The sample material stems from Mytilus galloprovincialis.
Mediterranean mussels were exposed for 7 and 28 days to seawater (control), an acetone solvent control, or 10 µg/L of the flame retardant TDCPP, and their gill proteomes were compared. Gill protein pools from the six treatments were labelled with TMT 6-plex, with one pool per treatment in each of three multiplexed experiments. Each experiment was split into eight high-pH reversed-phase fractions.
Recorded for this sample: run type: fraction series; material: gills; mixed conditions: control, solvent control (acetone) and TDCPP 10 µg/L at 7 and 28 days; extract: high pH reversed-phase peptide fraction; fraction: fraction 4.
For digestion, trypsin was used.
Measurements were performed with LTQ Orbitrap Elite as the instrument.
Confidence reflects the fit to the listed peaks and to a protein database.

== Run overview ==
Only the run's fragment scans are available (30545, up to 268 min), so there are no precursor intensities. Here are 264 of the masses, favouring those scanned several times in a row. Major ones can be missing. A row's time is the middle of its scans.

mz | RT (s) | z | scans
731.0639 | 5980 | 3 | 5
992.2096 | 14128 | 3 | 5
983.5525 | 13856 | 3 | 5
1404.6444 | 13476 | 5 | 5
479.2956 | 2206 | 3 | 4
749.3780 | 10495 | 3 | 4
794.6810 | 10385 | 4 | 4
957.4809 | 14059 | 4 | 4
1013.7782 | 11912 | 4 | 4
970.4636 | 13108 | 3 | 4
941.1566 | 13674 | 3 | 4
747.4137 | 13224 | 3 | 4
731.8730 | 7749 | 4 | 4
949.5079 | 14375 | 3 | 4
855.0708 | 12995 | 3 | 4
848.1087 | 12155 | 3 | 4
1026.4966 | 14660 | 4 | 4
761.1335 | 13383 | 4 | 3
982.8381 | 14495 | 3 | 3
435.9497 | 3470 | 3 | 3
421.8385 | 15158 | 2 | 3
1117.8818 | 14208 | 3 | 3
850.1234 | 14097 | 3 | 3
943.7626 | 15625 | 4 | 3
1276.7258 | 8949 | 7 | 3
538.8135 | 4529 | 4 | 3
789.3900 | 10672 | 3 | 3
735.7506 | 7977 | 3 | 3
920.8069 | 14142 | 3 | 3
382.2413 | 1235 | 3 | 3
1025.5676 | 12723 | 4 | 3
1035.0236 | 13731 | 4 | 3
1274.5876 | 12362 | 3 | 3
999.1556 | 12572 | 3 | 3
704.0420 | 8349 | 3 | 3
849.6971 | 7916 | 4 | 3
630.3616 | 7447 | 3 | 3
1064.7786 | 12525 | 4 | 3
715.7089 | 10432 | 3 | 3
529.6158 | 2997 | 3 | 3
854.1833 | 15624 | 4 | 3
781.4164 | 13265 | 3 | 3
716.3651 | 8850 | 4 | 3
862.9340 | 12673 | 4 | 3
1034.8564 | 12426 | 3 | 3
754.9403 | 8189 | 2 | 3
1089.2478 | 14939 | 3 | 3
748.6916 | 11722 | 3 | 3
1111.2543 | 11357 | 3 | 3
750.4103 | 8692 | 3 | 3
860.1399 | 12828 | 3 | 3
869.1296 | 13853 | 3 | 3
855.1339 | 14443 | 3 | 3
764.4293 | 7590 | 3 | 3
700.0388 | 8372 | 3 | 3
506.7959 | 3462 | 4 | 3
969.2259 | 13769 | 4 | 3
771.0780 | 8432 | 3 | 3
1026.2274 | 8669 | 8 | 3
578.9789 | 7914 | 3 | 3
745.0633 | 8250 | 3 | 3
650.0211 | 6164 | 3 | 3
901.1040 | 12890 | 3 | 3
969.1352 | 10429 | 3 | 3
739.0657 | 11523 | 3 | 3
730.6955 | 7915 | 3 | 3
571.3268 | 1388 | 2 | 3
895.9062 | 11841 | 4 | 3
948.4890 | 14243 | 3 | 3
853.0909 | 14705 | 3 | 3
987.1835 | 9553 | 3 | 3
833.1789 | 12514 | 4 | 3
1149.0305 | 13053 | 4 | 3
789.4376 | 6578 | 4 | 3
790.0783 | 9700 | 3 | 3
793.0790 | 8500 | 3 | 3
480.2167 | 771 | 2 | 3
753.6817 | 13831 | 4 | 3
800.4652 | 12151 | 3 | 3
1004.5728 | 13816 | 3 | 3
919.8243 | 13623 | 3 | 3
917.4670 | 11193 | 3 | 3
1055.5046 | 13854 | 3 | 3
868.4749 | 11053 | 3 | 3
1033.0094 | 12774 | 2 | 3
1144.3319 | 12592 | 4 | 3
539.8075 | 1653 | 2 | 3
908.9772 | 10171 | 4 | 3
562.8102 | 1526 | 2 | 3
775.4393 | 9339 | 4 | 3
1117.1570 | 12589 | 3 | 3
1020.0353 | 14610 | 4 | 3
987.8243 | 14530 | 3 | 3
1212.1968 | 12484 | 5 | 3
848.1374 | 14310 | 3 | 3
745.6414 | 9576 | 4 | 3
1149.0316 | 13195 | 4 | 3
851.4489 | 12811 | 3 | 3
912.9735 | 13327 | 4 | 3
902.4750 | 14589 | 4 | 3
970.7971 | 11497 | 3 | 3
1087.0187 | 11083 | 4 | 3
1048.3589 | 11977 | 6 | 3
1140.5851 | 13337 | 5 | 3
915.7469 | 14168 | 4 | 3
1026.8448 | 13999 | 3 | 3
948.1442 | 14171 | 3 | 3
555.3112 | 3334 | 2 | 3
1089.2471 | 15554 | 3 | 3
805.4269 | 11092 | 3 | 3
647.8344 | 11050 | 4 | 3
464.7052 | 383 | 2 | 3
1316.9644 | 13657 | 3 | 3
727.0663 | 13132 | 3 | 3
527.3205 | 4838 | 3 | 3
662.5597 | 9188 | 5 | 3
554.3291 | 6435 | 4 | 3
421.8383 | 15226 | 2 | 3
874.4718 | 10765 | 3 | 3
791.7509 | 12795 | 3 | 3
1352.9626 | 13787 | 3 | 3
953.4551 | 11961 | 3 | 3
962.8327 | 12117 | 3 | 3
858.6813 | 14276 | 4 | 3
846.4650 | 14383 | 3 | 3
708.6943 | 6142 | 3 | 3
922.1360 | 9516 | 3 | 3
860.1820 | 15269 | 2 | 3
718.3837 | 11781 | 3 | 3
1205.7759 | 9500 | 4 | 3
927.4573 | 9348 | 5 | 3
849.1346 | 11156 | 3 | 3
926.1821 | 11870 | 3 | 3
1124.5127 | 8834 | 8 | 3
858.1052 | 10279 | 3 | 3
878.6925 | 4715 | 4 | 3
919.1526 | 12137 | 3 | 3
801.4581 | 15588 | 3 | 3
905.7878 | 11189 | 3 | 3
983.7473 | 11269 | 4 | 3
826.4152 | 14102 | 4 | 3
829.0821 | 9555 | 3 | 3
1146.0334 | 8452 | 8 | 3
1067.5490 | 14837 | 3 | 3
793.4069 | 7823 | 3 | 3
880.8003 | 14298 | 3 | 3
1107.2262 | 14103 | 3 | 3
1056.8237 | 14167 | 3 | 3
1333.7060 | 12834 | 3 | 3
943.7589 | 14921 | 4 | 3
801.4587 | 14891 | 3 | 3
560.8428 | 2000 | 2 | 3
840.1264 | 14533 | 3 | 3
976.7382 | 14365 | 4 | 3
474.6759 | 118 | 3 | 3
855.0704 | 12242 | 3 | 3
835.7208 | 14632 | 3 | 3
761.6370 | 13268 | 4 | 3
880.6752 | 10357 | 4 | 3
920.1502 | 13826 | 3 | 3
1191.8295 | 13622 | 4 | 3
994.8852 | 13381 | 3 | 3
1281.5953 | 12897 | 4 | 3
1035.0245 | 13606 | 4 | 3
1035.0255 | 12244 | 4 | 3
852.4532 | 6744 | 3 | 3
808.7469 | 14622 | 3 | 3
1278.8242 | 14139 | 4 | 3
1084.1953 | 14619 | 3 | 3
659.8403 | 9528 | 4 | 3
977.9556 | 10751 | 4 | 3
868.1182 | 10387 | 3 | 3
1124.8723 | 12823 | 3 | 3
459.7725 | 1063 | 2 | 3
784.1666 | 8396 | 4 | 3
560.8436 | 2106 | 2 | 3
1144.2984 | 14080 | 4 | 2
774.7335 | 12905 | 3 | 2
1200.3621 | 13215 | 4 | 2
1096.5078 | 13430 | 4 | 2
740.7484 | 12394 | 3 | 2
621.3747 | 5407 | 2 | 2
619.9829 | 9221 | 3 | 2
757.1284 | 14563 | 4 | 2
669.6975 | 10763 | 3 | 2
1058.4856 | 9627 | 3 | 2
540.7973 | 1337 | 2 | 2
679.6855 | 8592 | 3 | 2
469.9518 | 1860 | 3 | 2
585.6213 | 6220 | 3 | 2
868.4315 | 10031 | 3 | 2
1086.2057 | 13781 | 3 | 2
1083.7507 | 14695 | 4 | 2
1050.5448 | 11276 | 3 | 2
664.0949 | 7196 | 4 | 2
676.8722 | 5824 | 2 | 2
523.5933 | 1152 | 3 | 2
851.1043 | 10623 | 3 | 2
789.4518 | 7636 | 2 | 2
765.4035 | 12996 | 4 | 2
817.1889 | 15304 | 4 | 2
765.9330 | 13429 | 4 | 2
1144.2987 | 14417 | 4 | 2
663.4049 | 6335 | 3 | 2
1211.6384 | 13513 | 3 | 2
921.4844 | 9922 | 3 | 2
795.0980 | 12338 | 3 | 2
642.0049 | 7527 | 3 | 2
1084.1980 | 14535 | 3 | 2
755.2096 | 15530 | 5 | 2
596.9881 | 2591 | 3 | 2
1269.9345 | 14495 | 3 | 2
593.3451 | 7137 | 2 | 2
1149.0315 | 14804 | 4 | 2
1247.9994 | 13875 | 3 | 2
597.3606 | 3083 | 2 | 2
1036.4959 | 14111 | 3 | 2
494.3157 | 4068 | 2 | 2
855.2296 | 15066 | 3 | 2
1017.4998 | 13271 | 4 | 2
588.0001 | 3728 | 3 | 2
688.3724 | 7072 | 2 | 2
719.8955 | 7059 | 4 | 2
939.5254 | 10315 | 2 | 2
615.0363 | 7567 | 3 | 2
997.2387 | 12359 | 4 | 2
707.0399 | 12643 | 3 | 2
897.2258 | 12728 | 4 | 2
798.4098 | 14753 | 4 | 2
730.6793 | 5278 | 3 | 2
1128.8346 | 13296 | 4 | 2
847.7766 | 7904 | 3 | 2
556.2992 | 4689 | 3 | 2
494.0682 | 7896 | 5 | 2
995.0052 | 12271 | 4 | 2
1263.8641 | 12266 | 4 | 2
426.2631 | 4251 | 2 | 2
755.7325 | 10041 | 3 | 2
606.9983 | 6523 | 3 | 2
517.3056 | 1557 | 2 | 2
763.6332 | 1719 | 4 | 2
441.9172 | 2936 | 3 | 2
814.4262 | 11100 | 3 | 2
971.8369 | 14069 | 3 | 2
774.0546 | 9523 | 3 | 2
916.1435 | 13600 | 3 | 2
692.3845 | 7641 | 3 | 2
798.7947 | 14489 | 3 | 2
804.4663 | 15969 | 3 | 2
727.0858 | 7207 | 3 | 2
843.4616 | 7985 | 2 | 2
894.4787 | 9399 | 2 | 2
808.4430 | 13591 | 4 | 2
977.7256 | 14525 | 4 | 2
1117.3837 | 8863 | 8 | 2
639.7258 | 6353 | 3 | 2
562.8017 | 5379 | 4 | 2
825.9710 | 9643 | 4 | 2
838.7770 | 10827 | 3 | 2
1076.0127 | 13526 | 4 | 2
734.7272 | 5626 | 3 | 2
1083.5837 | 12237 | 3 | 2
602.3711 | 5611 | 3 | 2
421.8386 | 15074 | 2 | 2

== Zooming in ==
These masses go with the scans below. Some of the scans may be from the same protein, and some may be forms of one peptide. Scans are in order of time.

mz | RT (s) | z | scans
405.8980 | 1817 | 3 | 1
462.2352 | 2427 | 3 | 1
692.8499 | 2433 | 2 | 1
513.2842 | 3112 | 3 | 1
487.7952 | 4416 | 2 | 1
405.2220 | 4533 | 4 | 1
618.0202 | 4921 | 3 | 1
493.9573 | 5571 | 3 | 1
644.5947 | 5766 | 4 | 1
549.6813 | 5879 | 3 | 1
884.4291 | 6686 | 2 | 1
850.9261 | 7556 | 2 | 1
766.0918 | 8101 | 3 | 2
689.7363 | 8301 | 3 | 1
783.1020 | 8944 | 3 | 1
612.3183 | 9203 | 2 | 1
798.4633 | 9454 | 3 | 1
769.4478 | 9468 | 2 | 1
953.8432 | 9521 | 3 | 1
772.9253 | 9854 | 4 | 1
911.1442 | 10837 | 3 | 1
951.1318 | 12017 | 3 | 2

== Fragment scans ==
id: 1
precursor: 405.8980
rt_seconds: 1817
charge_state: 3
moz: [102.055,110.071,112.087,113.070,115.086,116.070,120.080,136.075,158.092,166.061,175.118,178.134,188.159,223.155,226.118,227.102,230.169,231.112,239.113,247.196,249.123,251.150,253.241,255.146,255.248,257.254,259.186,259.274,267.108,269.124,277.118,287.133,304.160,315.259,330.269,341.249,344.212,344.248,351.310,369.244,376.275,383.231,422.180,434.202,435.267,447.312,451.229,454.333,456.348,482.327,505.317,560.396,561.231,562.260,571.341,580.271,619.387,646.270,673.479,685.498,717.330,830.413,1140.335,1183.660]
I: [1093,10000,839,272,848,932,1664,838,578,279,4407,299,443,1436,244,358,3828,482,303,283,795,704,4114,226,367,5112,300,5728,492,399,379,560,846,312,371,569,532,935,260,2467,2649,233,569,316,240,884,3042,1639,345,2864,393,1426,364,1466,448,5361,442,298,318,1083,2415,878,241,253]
Proposed peptides:
1) [+229.1629]-RIHEFER, 99%
Assignments: 102.055 (Imm-E), 110.071 (Imm-H), 112.087 (Imm-R-NH3), 120.080 (Imm-F), 158.092 (y1-NH3), 175.118 (y1), 223.155 (int. IH-CO), 226.118 (y3++), 230.169 (intact tag), 239.113 (int. HE-CO), 249.123 (int. EF-CO), 251.150 (int. IH), 267.108 (int. HE), 277.118 (int. EF), 287.133 (y2-NH3), 304.160 (y2), 383.231 (b4++), 434.202 (y3-NH3), 451.229 (y3), 482.327 (b2-NH3), 562.260 (y4-H2O), 580.271 (y4), 619.387 (b3-NH3), 717.330 (y5), 830.413 (y6)

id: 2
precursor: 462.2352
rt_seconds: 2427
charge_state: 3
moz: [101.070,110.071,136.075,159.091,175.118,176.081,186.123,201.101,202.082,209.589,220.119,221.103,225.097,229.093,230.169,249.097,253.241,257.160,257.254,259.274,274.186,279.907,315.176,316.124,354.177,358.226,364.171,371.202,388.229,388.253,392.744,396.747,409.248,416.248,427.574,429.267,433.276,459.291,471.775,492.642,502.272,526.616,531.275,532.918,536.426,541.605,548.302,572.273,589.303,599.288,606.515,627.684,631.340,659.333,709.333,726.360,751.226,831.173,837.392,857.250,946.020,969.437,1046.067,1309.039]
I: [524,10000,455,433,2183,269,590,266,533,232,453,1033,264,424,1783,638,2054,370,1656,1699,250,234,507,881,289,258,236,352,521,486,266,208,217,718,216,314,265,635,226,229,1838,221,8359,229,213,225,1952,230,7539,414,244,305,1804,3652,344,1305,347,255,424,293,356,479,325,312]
Proposed peptides:
1) [+229.1629]-WDQHSNNVR, 99%
Assignments: 101.070 (Imm-Q), 110.071 (Imm-H), 159.091 (Imm-W), 175.118 (y1), 202.082 (int. SN), 225.097 (int. HS), 229.093 (int. NN), 230.169 (intact tag), 257.160 (y2-NH3), 274.186 (y2), 316.124 (int. SNN), 371.202 (y3-NH3), 388.229 (y3), 388.253 (a1), 416.248 (b1), 502.272 (y4), 531.275 (b2), 572.273 (y5-NH3), 589.303 (y5), 631.340 (a3), 659.333 (b3), 709.333 (y6-NH3), 726.360 (y6), 837.392 (y7-NH3)

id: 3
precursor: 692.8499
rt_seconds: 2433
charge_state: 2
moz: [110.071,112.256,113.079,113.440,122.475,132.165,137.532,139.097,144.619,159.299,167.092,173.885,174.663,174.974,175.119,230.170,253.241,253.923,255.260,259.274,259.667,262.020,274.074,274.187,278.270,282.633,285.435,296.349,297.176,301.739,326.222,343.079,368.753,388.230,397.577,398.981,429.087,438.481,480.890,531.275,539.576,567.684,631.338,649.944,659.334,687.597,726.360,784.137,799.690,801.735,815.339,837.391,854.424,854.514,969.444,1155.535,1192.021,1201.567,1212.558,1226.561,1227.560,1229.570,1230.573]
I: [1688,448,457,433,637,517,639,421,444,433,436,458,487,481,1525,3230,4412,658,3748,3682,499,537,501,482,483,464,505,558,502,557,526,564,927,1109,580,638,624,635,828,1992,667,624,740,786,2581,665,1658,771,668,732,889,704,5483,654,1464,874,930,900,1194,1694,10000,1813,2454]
Same neutral mass as scan 2, at another charge and at about the same time. Shared peaks include that scan's b2, b3, y1, y2, y3 and y6.
Proposed peptides:
1) [+229.1629]-WDQHSNNVR, 99%
Assignments: 110.071 (Imm-H), 175.119 (y1), 230.170 (intact tag), 274.187 (y2), 388.230 (y3), 531.275 (b2), 631.338 (a3), 659.334 (b3), 726.360 (y6), 837.391 (y7-NH3), 854.424 (y7), 969.444 (y8)

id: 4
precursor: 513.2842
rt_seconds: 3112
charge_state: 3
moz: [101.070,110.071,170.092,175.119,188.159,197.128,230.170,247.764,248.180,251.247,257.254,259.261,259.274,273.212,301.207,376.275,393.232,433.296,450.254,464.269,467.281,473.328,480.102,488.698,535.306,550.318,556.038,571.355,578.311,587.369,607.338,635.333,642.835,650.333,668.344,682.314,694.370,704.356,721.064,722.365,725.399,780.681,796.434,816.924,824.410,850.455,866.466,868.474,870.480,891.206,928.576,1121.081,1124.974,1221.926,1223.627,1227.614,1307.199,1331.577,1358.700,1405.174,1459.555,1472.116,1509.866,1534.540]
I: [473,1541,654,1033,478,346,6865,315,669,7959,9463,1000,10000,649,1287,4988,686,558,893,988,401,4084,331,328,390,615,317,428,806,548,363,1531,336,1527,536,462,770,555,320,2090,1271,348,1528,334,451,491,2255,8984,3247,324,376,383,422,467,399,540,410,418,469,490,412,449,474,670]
Proposed peptides:
1) [+229.1629]-YGQGSTQNPK[+229.1629], 99%
Assignments: 101.070 (Imm-Q), 230.170 (intact tag), 376.275 (y1), 393.232 (b1), 450.254 (b2), 473.328 (y2), 550.318 (a3), 578.311 (b3), 587.369 (y3), 607.338 (a4), 635.333 (b4), 694.370 (a5), 704.356 (b5-H2O), 722.365 (b5)

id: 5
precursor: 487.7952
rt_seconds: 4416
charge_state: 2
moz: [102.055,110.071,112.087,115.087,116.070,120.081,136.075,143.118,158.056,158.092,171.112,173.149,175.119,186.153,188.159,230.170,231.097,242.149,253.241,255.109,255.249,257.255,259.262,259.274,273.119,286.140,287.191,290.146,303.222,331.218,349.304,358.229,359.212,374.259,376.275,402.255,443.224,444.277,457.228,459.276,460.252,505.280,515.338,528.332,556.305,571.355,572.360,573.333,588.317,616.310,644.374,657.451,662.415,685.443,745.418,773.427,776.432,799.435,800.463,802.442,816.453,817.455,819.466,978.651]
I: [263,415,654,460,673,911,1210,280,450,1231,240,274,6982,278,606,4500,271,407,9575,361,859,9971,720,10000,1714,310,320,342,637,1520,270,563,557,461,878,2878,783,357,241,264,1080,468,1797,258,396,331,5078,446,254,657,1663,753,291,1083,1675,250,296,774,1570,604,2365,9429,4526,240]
Proposed peptides:
1) [+229.1629]-TALGLDR, 85%
Assignments: 112.087 (Imm-R-NH3), 158.092 (y1-NH3), 175.119 (y1), 230.170 (intact tag), 242.149 (int. ALG), 273.119 (y2-NH3), 286.140 (int. GLD), 290.146 (y2), 303.222 (a1), 331.218 (b1), 374.259 (a2), 402.255 (b2), 443.224 (y4-NH3), 460.252 (y4), 515.338 (b3), 556.305 (y5-NH3), 572.360 (b4), 573.333 (y5), 644.374 (y6), 657.451 (a5), 685.443 (b5)

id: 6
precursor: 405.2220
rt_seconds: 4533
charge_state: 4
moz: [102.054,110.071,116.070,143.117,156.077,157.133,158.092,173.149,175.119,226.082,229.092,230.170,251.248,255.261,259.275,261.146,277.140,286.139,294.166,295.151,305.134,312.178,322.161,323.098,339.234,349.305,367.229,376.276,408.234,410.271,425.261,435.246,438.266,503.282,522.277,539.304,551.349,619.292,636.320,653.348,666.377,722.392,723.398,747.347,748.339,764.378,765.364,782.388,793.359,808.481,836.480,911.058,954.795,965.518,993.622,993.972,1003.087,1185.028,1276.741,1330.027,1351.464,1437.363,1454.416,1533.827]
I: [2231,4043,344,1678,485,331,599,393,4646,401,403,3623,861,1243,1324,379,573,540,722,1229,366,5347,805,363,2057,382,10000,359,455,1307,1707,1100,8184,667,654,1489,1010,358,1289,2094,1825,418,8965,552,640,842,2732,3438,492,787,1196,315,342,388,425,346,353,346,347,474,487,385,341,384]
Proposed peptides:
1) [+229.1629]-HALDGLENNLHR, 99%
Assignments: 102.054 (Imm-E), 110.071 (Imm-H), 158.092 (y1-NH3), 175.119 (y1), 229.092 (int. NN), 230.170 (intact tag), 286.139 (int. LDG), 294.166 (y2-H2O), 295.151 (y2-NH3), 312.178 (y2), 339.234 (a1), 367.229 (b1), 408.234 (y3-NH3), 410.271 (a2), 425.261 (y3), 438.266 (b2), 522.277 (y4-NH3), 539.304 (y4), 551.349 (b3), 636.320 (y5-NH3), 653.348 (y5), 666.377 (b4), 723.398 (b5), 764.378 (y6-H2O), 765.364 (y6-NH3), 782.388 (y6), 808.481 (a6), 836.480 (b6), 965.518 (b7)

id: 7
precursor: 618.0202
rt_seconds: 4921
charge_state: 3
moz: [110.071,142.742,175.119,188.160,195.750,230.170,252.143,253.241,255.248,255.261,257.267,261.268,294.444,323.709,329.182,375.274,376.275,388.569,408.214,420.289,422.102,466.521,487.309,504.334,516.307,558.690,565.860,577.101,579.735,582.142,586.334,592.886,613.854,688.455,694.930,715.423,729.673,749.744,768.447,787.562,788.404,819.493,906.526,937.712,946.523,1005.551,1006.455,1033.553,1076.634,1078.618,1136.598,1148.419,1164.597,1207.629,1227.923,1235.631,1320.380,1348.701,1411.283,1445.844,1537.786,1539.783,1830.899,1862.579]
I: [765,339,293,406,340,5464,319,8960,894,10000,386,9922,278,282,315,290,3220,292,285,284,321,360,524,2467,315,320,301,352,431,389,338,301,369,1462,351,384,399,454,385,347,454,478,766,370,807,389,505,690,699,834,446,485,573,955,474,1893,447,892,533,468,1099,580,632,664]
Proposed peptides:
1) [+229.1629]-K[+229.1629]DEDSMAIQK[+229.1629], 99%
Assignments: 230.170 (intact tag), 376.275 (y1), 487.309 (y2-NH3), 504.334 (y2), 688.455 (y4), 819.493 (y5), 906.526 (y6), 946.523 (b4), 1033.553 (b5), 1136.598 (a6), 1164.597 (b6), 1207.629 (a7), 1235.631 (b7)

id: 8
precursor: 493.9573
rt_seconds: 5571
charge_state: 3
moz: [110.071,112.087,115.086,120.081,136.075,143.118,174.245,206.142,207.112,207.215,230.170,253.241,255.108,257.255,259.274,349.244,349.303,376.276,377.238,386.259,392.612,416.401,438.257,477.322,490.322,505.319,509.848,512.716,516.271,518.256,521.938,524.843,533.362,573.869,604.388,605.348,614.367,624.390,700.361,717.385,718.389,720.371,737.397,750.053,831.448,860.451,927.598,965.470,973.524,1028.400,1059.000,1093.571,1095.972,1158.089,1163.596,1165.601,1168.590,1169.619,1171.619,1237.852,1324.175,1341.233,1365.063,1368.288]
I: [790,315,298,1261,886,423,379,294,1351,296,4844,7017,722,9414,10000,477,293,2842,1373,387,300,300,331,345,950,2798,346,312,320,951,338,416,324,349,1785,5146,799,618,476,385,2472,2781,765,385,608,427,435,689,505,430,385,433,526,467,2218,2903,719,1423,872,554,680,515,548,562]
Proposed peptides:
1) [+229.1629]-FIDDRVEK[+229.1629], 99%
Assignments: 112.087 (Imm-R-NH3), 120.081 (Imm-F), 230.170 (intact tag), 349.244 (a1), 376.276 (y1), 377.238 (b1), 438.257 (y5++), 490.322 (b2), 505.319 (y2), 604.388 (y3), 605.348 (b3), 720.371 (b4), 973.524 (y6-NH3)

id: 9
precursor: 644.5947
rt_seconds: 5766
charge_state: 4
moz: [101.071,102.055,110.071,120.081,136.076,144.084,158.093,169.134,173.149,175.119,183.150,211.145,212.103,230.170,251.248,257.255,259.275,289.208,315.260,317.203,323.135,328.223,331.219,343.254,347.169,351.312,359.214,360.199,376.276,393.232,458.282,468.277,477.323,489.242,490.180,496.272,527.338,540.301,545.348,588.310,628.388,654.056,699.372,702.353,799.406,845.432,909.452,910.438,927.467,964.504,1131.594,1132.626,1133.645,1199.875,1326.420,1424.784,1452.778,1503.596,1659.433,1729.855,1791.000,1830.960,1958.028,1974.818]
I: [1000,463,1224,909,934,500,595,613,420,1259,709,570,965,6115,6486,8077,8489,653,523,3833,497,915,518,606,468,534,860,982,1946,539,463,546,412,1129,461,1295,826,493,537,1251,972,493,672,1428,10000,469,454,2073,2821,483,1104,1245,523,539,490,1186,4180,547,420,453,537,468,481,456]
Proposed peptides:
1) [+229.1629]-EHIESRPLFNPVQPNVEQGR, 99%
Assignments: 101.071 (Imm-Q), 102.055 (Imm-E), 110.071 (Imm-H), 120.081 (Imm-F), 158.093 (y1-NH3), 175.119 (y1), 230.170 (intact tag), 331.219 (a1), 359.214 (b1), 360.199 (y3), 468.277 (a2), 489.242 (y4), 496.272 (b2), 588.310 (y5), 702.353 (y6), 799.406 (y7), 909.452 (y8-H2O), 910.438 (y8-NH3), 927.467 (y8), 964.504 (b6-NH3), 1424.784 (a10), 1452.778 (b10)

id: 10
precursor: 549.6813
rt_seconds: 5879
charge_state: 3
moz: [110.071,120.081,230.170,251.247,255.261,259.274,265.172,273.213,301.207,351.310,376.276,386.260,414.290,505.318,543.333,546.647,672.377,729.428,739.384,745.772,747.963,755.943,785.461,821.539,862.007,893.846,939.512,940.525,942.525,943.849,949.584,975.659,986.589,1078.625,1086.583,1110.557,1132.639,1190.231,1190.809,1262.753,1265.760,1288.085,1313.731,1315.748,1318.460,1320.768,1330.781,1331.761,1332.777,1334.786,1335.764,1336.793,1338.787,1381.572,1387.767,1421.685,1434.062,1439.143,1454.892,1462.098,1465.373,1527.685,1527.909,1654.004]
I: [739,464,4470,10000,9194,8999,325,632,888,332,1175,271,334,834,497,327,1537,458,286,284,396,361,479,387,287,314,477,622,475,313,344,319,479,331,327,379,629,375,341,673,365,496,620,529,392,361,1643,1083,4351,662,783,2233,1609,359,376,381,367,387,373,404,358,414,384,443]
Proposed peptides:
1) [+229.1629]-AIEELK[+229.1629]EK[+229.1629], 90%
Assignments: 230.170 (intact tag), 273.213 (a1), 301.207 (b1), 376.276 (y1), 414.290 (b2), 505.318 (y2), 543.333 (b3), 672.377 (b4), 785.461 (b5), 975.659 (y4)

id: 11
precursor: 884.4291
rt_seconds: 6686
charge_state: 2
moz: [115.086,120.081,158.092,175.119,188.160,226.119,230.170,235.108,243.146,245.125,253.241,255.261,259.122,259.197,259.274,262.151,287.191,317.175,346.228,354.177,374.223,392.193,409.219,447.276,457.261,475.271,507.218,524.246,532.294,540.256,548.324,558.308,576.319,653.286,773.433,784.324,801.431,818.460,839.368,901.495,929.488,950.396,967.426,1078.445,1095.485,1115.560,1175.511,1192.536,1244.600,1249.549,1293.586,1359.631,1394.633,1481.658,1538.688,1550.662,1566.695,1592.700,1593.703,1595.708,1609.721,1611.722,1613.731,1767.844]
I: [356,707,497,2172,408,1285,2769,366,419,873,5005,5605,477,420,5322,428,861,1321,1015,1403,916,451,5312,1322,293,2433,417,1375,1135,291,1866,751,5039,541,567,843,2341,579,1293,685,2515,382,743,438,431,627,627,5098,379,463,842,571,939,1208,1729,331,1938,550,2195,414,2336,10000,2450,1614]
Proposed peptides:
1) [+229.1629]-GSTTPQQWEDFSR, 99%
Assignments: 120.081 (Imm-F), 158.092 (y1-NH3), 175.119 (y1), 226.119 (int. PQ), 230.170 (intact tag), 235.108 (int. FS), 245.125 (y2-NH3), 259.197 (a1), 262.151 (y2), 287.191 (b1), 346.228 (a2), 354.177 (int. PQQ), 374.223 (b2), 392.193 (y3-NH3), 409.219 (y3), 447.276 (a3), 457.261 (b3-H2O), 475.271 (b3), 507.218 (y4-NH3), 524.246 (y4), 540.256 (int. PQQW), 548.324 (a4), 558.308 (b4-H2O), 576.319 (b4), 653.286 (y5), 773.433 (a6), 784.324 (int. PQQWED), 801.431 (b6), 839.368 (y6), 901.495 (a7), 929.488 (b7), 950.396 (y7-NH3), 967.426 (y7), 1095.485 (y8), 1115.560 (b8), 1175.511 (y9-NH3), 1192.536 (y9), 1244.600 (b9), 1293.586 (y10), 1359.631 (b10), 1394.633 (y11), 1481.658 (y12), 1767.844 (p)

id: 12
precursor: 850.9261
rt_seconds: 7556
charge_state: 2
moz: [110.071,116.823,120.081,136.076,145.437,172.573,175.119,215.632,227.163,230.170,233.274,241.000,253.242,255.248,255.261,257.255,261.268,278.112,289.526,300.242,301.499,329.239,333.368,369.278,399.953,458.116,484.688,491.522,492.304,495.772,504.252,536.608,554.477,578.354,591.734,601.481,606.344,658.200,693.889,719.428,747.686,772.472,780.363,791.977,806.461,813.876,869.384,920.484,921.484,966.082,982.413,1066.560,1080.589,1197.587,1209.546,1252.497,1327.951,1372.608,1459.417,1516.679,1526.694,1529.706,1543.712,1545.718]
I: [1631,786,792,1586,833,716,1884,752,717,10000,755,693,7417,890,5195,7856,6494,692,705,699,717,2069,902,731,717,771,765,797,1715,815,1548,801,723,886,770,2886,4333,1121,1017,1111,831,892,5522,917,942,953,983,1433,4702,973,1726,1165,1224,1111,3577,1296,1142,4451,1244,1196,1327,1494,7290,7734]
Proposed peptides:
1) [+229.1629]-VYNISDFESQNR, 99%
Assignments: 120.081 (Imm-F), 136.076 (Imm-Y), 175.119 (y1), 230.170 (intact tag), 329.239 (b1), 492.304 (b2), 504.252 (y4), 578.354 (a3), 606.344 (b3), 719.428 (b4), 780.363 (y6), 806.461 (b5), 921.484 (b6), 982.413 (y8), 1197.587 (b8), 1209.546 (y10), 1372.608 (y11)

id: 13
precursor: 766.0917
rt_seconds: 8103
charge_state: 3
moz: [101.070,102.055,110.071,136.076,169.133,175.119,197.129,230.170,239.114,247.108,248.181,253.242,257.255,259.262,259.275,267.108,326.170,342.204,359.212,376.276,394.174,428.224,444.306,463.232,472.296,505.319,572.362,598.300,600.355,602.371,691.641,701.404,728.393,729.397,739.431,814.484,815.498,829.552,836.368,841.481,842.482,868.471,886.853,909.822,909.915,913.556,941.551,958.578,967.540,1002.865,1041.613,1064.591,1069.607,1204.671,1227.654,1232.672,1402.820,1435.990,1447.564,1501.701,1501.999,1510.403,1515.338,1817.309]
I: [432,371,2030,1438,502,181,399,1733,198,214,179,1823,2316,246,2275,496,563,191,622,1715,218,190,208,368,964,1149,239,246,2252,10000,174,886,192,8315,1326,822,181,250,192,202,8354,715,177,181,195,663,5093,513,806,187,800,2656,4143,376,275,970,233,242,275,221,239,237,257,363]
Proposed peptides:
1) [+229.1629]-ELQELVQYPVEHPEK[+229.1629], 99%
Assignments: 101.070 (Imm-Q), 102.055 (Imm-E), 110.071 (Imm-H), 136.076 (Imm-Y), 169.133 (int. PV-CO), 197.129 (int. PV), 230.170 (intact tag), 239.114 (int. EH-CO), 267.108 (int. EH), 326.170 (int. PVE), 342.204 (int. ELV), 359.212 (b1), 376.276 (y1), 444.306 (a2), 463.232 (int. PVEH), 472.296 (b2), 505.319 (y2), 572.362 (a3), 600.355 (b3), 602.371 (y3), 701.404 (a4), 729.397 (b4), 739.431 (y4), 814.484 (a5), 842.482 (b5), 868.471 (y5), 913.556 (a6), 941.551 (b6), 967.540 (y6), 1041.613 (a7), 1064.591 (y7), 1069.607 (b7), 1204.671 (a8), 1227.654 (y8), 1232.672 (b8)

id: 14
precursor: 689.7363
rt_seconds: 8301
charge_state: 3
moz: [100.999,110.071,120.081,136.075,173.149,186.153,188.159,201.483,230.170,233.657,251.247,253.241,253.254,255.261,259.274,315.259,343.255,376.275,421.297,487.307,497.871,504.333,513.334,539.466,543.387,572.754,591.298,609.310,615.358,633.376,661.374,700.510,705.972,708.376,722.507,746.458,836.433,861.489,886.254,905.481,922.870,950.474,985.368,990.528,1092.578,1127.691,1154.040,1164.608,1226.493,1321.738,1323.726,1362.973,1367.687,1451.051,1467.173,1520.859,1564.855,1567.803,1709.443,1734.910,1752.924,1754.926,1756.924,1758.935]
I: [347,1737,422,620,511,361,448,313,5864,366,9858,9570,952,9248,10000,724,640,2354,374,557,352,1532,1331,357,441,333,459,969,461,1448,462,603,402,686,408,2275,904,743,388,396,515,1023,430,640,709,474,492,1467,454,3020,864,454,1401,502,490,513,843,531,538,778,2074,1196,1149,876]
Proposed peptides:
1) [+229.1629]-IK[+229.1629]EFTEDLEQK[+229.1629], 99%
Assignments: 120.081 (Imm-F), 230.170 (intact tag), 315.259 (a1), 343.255 (b1), 376.275 (y1), 487.307 (y2-NH3), 504.333 (y2), 633.376 (y3), 661.374 (b7++), 700.510 (b2), 746.458 (y4), 861.489 (y5), 990.528 (y6), 1321.738 (b7), 1367.687 (y9)

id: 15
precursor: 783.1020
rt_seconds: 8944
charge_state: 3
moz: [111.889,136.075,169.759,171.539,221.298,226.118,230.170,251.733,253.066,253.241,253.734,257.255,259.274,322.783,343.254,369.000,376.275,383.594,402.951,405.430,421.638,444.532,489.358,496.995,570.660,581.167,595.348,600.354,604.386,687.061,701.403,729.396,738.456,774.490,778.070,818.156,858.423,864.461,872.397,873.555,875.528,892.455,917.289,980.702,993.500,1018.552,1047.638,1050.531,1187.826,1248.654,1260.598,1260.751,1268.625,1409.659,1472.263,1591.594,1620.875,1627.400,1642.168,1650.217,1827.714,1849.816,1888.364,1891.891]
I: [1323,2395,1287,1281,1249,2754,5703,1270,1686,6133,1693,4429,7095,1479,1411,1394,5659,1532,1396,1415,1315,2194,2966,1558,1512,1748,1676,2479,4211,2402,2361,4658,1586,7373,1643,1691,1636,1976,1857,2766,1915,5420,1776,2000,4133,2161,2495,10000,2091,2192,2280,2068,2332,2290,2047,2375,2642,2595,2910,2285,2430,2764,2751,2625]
Proposed peptides:
1) [+229.1629]-LQEEYTGPQQAVGLDIK[+229.1629], 99%
Assignments: 136.075 (Imm-Y), 230.170 (intact tag), 343.254 (b1), 376.275 (y1), 489.358 (y2), 600.354 (b3), 604.386 (y3), 701.403 (a4), 729.396 (b4), 774.490 (y5), 864.461 (a5), 873.555 (y6), 892.455 (b5), 993.500 (b6), 1050.531 (b7)

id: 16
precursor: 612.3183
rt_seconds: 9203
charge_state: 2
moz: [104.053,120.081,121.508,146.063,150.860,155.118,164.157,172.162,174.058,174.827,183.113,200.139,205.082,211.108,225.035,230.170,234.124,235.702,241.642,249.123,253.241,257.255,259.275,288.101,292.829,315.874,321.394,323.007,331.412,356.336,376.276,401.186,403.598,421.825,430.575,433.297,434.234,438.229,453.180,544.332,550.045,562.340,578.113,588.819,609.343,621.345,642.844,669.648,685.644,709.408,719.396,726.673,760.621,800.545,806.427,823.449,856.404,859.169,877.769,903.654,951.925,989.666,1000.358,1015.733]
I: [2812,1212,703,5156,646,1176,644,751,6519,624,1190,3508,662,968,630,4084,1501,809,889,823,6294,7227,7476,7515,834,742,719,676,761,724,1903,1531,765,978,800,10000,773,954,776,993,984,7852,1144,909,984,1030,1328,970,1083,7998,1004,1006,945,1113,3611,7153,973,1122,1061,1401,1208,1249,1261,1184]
Proposed peptides:
1) [+42.0106]-MNINFEGK[+229.1629], 99%
Assignments: 104.053 (Imm-M), 120.081 (Imm-F), 146.063 (a1), 174.058 (b1), 230.170 (intact tag), 288.101 (b2), 376.276 (y1), 401.186 (b3), 433.297 (y2), 544.332 (y3-H2O), 562.340 (y3), 709.408 (y4), 806.427 (y5-NH3), 823.449 (y5)

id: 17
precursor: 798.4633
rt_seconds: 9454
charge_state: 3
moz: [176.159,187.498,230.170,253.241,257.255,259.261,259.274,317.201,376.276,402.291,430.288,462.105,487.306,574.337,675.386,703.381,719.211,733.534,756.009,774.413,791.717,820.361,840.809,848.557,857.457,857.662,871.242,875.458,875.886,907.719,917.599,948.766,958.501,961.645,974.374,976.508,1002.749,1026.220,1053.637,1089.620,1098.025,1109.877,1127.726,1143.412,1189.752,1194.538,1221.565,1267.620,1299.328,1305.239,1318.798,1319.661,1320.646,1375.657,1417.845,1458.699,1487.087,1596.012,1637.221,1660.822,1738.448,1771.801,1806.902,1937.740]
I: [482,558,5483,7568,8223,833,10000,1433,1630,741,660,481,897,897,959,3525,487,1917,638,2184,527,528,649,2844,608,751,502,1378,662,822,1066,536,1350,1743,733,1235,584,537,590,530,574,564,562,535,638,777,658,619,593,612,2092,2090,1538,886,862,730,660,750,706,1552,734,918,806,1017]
Proposed peptides:
1) [+229.1629]-SIGSEATTVEDIIDK[+229.1629]K[+229.1629], 99%
Assignments: 230.170 (intact tag), 317.201 (b1), 376.276 (y1), 402.291 (a2), 430.288 (b2), 487.306 (b3), 574.337 (b4), 675.386 (a5), 703.381 (b5), 733.534 (y2), 774.413 (b6), 848.557 (y3), 857.457 (b7-H2O), 875.458 (b7), 958.501 (b8-H2O), 961.645 (y4), 976.508 (b8), 1189.752 (y6), 1318.798 (y7), 1319.661 (b11), 1417.845 (y8), 1660.822 (b14)

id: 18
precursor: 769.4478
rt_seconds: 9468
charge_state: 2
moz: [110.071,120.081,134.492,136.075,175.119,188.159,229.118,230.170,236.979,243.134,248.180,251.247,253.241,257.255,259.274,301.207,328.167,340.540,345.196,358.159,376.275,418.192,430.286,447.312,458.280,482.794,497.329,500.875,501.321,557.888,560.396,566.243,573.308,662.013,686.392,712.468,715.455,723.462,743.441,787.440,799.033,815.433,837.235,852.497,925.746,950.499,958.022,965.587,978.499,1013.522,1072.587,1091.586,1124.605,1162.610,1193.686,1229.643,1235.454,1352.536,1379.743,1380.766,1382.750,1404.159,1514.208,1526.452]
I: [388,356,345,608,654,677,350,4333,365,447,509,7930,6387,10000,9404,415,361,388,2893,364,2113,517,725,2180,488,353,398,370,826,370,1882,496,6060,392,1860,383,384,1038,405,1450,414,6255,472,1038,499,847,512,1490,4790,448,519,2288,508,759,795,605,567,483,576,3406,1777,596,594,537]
Proposed peptides:
1) [+229.1629]-DIDLEYLAK[+229.1629], 99%
Assignments: 136.075 (Imm-Y), 230.170 (intact tag), 345.196 (b1), 358.159 (int. DLE), 376.275 (y1), 430.286 (a2), 447.312 (y2), 458.280 (b2), 560.396 (y3), 573.308 (b3), 686.392 (b4), 723.462 (y4), 787.440 (a5), 815.433 (b5), 852.497 (y5), 950.499 (a6), 965.587 (y6), 978.499 (b6), 1091.586 (b7), 1162.610 (b8), 1193.686 (y8)

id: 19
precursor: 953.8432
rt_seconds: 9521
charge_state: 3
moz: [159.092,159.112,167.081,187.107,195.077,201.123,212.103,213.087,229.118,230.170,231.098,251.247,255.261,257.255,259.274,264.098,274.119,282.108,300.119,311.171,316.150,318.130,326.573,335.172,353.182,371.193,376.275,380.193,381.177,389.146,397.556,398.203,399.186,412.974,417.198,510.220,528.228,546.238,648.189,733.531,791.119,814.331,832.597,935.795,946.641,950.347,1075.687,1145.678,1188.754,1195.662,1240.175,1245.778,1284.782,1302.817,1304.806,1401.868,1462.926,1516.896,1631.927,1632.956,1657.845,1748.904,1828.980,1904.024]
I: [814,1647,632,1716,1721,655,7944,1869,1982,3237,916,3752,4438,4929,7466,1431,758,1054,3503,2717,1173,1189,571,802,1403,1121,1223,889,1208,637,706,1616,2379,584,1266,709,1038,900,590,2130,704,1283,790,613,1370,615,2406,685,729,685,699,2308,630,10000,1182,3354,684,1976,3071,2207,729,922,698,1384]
Proposed peptides:
1) ETSVEVPNVSWDDVGGLENVK[+229.1629]K[+229.1629], 99%
Assignments: 159.092 (Imm-W), 213.087 (b2-H2O), 230.170 (intact tag), 231.098 (b2), 300.119 (b3-H2O), 311.171 (int. VPN), 316.150 (int. SVE), 318.130 (b3), 376.275 (y1), 389.146 (int. SWD), 398.203 (int. PNVS), 399.186 (b4-H2O), 417.198 (b4), 528.228 (b5-H2O), 546.238 (b5), 733.531 (y2), 832.597 (y3), 946.641 (y4), 1075.687 (y5), 1188.754 (y6), 1245.778 (y7), 1284.782 (y8-H2O), 1302.817 (y8), 1401.868 (y9), 1516.896 (y10), 1631.927 (y11)

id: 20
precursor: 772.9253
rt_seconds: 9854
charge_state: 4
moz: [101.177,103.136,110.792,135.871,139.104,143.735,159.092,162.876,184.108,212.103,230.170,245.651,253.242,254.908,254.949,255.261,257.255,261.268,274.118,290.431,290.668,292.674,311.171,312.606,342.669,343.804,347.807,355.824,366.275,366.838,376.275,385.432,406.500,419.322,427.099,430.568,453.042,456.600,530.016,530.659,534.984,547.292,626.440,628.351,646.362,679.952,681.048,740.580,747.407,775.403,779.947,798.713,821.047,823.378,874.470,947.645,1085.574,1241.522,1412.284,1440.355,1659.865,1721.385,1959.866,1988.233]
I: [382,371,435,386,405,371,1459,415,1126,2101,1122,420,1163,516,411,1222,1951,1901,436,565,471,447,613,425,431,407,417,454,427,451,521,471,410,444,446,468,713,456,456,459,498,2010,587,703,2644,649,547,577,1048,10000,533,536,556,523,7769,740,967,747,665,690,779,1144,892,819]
Against scan 19, this peptide measures about 229.16 Da heavier. The peaks in common include scan 19's y1. Moved by the same mass: scan 19's b3 to 547.292, b4 to 646.362, b5 to 775.403.
Proposed peptides:
1) [+229.1629]-ETSVEVPNVSWDDVGGLENVK[+229.1629]K[+229.1629], 90%
Assignments: 159.092 (Imm-W), 184.108 (int. PN-CO), 212.103 (int. PN), 230.170 (intact tag), 274.118 (int. SW), 311.171 (int. VPN), 376.275 (y1), 547.292 (b3), 628.351 (b4-H2O), 646.362 (b4), 747.407 (a5), 775.403 (b5), 874.470 (b6), 1085.574 (b8)

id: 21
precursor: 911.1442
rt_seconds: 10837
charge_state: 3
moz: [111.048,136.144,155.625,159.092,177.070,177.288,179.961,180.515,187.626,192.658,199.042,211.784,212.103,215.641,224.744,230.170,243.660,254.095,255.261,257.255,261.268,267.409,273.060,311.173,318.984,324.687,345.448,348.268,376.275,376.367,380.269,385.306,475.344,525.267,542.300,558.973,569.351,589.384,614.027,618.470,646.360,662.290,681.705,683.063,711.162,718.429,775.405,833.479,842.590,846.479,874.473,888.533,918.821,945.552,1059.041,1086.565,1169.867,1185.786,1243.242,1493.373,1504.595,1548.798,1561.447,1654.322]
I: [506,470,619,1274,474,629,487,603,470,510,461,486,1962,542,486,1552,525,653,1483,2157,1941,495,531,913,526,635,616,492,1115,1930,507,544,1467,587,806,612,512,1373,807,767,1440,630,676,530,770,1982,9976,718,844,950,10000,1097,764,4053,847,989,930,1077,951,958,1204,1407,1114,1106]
Relative to scan 20, the neutral mass is about 357.26 Da lighter. Shared peaks include that scan's b4, b5, b6 and y1.
Proposed peptides:
1) [+229.1629]-ETSVEVPNVSWDDVGGLENVK[+229.1629], 90%
Assignments: 159.092 (Imm-W), 212.103 (int. PN), 230.170 (intact tag), 311.173 (int. VPN), 376.275 (y1), 475.344 (y2), 589.384 (y3), 646.360 (b4), 718.429 (y4), 775.405 (b5), 846.479 (a6), 874.473 (b6), 888.533 (y6), 945.552 (y7)

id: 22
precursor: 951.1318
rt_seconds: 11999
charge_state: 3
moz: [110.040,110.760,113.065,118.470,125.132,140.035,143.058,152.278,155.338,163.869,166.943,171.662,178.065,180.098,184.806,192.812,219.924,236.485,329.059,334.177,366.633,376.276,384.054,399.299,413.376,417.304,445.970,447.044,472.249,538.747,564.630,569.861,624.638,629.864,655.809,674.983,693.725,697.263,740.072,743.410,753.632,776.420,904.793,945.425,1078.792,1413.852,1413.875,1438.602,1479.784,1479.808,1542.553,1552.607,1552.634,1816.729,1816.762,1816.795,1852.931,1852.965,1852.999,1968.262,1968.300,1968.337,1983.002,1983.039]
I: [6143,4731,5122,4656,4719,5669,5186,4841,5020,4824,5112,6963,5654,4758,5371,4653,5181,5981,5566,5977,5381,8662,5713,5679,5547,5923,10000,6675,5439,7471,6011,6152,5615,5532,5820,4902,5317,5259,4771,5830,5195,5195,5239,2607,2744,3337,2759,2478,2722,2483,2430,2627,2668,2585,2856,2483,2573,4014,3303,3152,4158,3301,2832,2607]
Proposed peptides: none found

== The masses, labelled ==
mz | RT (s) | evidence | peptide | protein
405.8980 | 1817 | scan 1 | [+229.1629]-RIHEFER | Tektin (A0A8B6CY60)
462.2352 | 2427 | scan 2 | [+229.1629]-WDQHSNNVR | Tektin (A0A8B6CY60)
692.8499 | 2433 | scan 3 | [+229.1629]-WDQHSNNVR | Tektin (A0A8B6CY60)
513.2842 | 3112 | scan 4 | [+229.1629]-YGQGSTQNPK[+229.1629] | Uncharacterized protein (A0A8B6D2K8)
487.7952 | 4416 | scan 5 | [+229.1629]-TALGLDR | long-chain-fatty-acid--CoA ligase (A0A8B6BSQ7)
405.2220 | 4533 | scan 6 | [+229.1629]-HALDGLENNLHR | Tektin (A0A8B6CY60)
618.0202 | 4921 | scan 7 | [+229.1629]-K[+229.1629]DEDSMAIQK[+229.1629] | Coiled-coil domain-containing protein 39 (A0A8B6DXB5)
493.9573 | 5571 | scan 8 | [+229.1629]-FIDDRVEK[+229.1629] | T-complex protein 1 subunit zeta (A0A8B6F9J1)
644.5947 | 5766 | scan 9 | [+229.1629]-EHIESRPLFNPVQPNVEQGR | C2 domain-containing protein (A0A8B6FZ76)
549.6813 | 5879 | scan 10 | [+229.1629]-AIEELK[+229.1629]EK[+229.1629] | Cilia- and flagella-associated protein 44 (A0A8B6HGZ8)
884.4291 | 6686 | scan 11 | [+229.1629]-GSTTPQQWEDFSR | Tektin (A0A8B6CY60)
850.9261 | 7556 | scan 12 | [+229.1629]-VYNISDFESQNR | C2 domain-containing protein (A0A8B6FZ76)
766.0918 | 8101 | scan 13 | [+229.1629]-ELQELVQYPVEHPEK[+229.1629] | Transitional endoplasmic reticulum ATPase (A0A8B6DJV9)
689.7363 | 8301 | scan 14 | [+229.1629]-IK[+229.1629]EFTEDLEQK[+229.1629] | Coiled-coil domain-containing protein 39 (A0A8B6DXB5)
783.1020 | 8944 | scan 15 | [+229.1629]-LQEEYTGPQQAVGLDIK[+229.1629] | T-complex protein 1 subunit zeta (A0A8B6F9J1)
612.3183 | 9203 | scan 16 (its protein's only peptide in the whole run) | [+42.0106]-MNINFEGK[+229.1629] | L-xylulose reductase (A0A8B6BZB0) (rests on one peptide)
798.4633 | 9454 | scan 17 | [+229.1629]-SIGSEATTVEDIIDK[+229.1629]K[+229.1629] | long-chain-fatty-acid--CoA ligase (A0A8B6BSQ7)
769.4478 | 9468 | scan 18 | [+229.1629]-DIDLEYLAK[+229.1629] | Transitional endoplasmic reticulum ATPase (A0A8B6DJV9)
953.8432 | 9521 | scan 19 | ETSVEVPNVSWDDVGGLENVK[+229.1629]K[+229.1629] | Transitional endoplasmic reticulum ATPase (A0A8B6DJV9)
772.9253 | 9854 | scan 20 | [+229.1629]-ETSVEVPNVSWDDVGGLENVK[+229.1629]K[+229.1629] | Transitional endoplasmic reticulum ATPase (A0A8B6DJV9)
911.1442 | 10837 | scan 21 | [+229.1629]-ETSVEVPNVSWDDVGGLENVK[+229.1629] | Transitional endoplasmic reticulum ATPase (A0A8B6DJV9)
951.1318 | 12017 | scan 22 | no label | -

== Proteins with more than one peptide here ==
- Scans 1, 2, 3, 6 and 11: 4 peptides of Tektin (MGAL_10B039022, A0A8B6CY60). These scans cover residues 54-62, 210-222, 267-273 and 360-371 of its 422 residues.
- Scans 5 and 17: 2 peptides of long-chain-fatty-acid--CoA ligase (MGAL_10B048638, A0A8B6BSQ7). These scans cover residues 587-593 and 787-802 of its 874 residues.
- Scans 7 and 14: 2 peptides of Coiled-coil domain-containing protein 39 (MGAL_10B087466, A0A8B6DXB5). These scans cover residues 156-165 and 487-497 of its 1282 residues.
- Scans 8 and 15: 2 peptides of T-complex protein 1 subunit zeta (MGAL_10B007667, A0A8B6F9J1). These scans cover residues 266-273 and 466-482 of its 531 residues.
- Scans 9 and 12: 2 peptides of C2 domain-containing protein (MGAL_10B067015, A0A8B6FZ76). These scans cover residues 1086-1097 and 1125-1144 of its 1446 residues.
- Scans 13, 18, 19, 20 and 21: 4 peptides of Transitional endoplasmic reticulum ATPase (MGAL_10B073396, A0A8B6DJV9). These scans cover residues 407-443 and 610-618 of its 745 residues.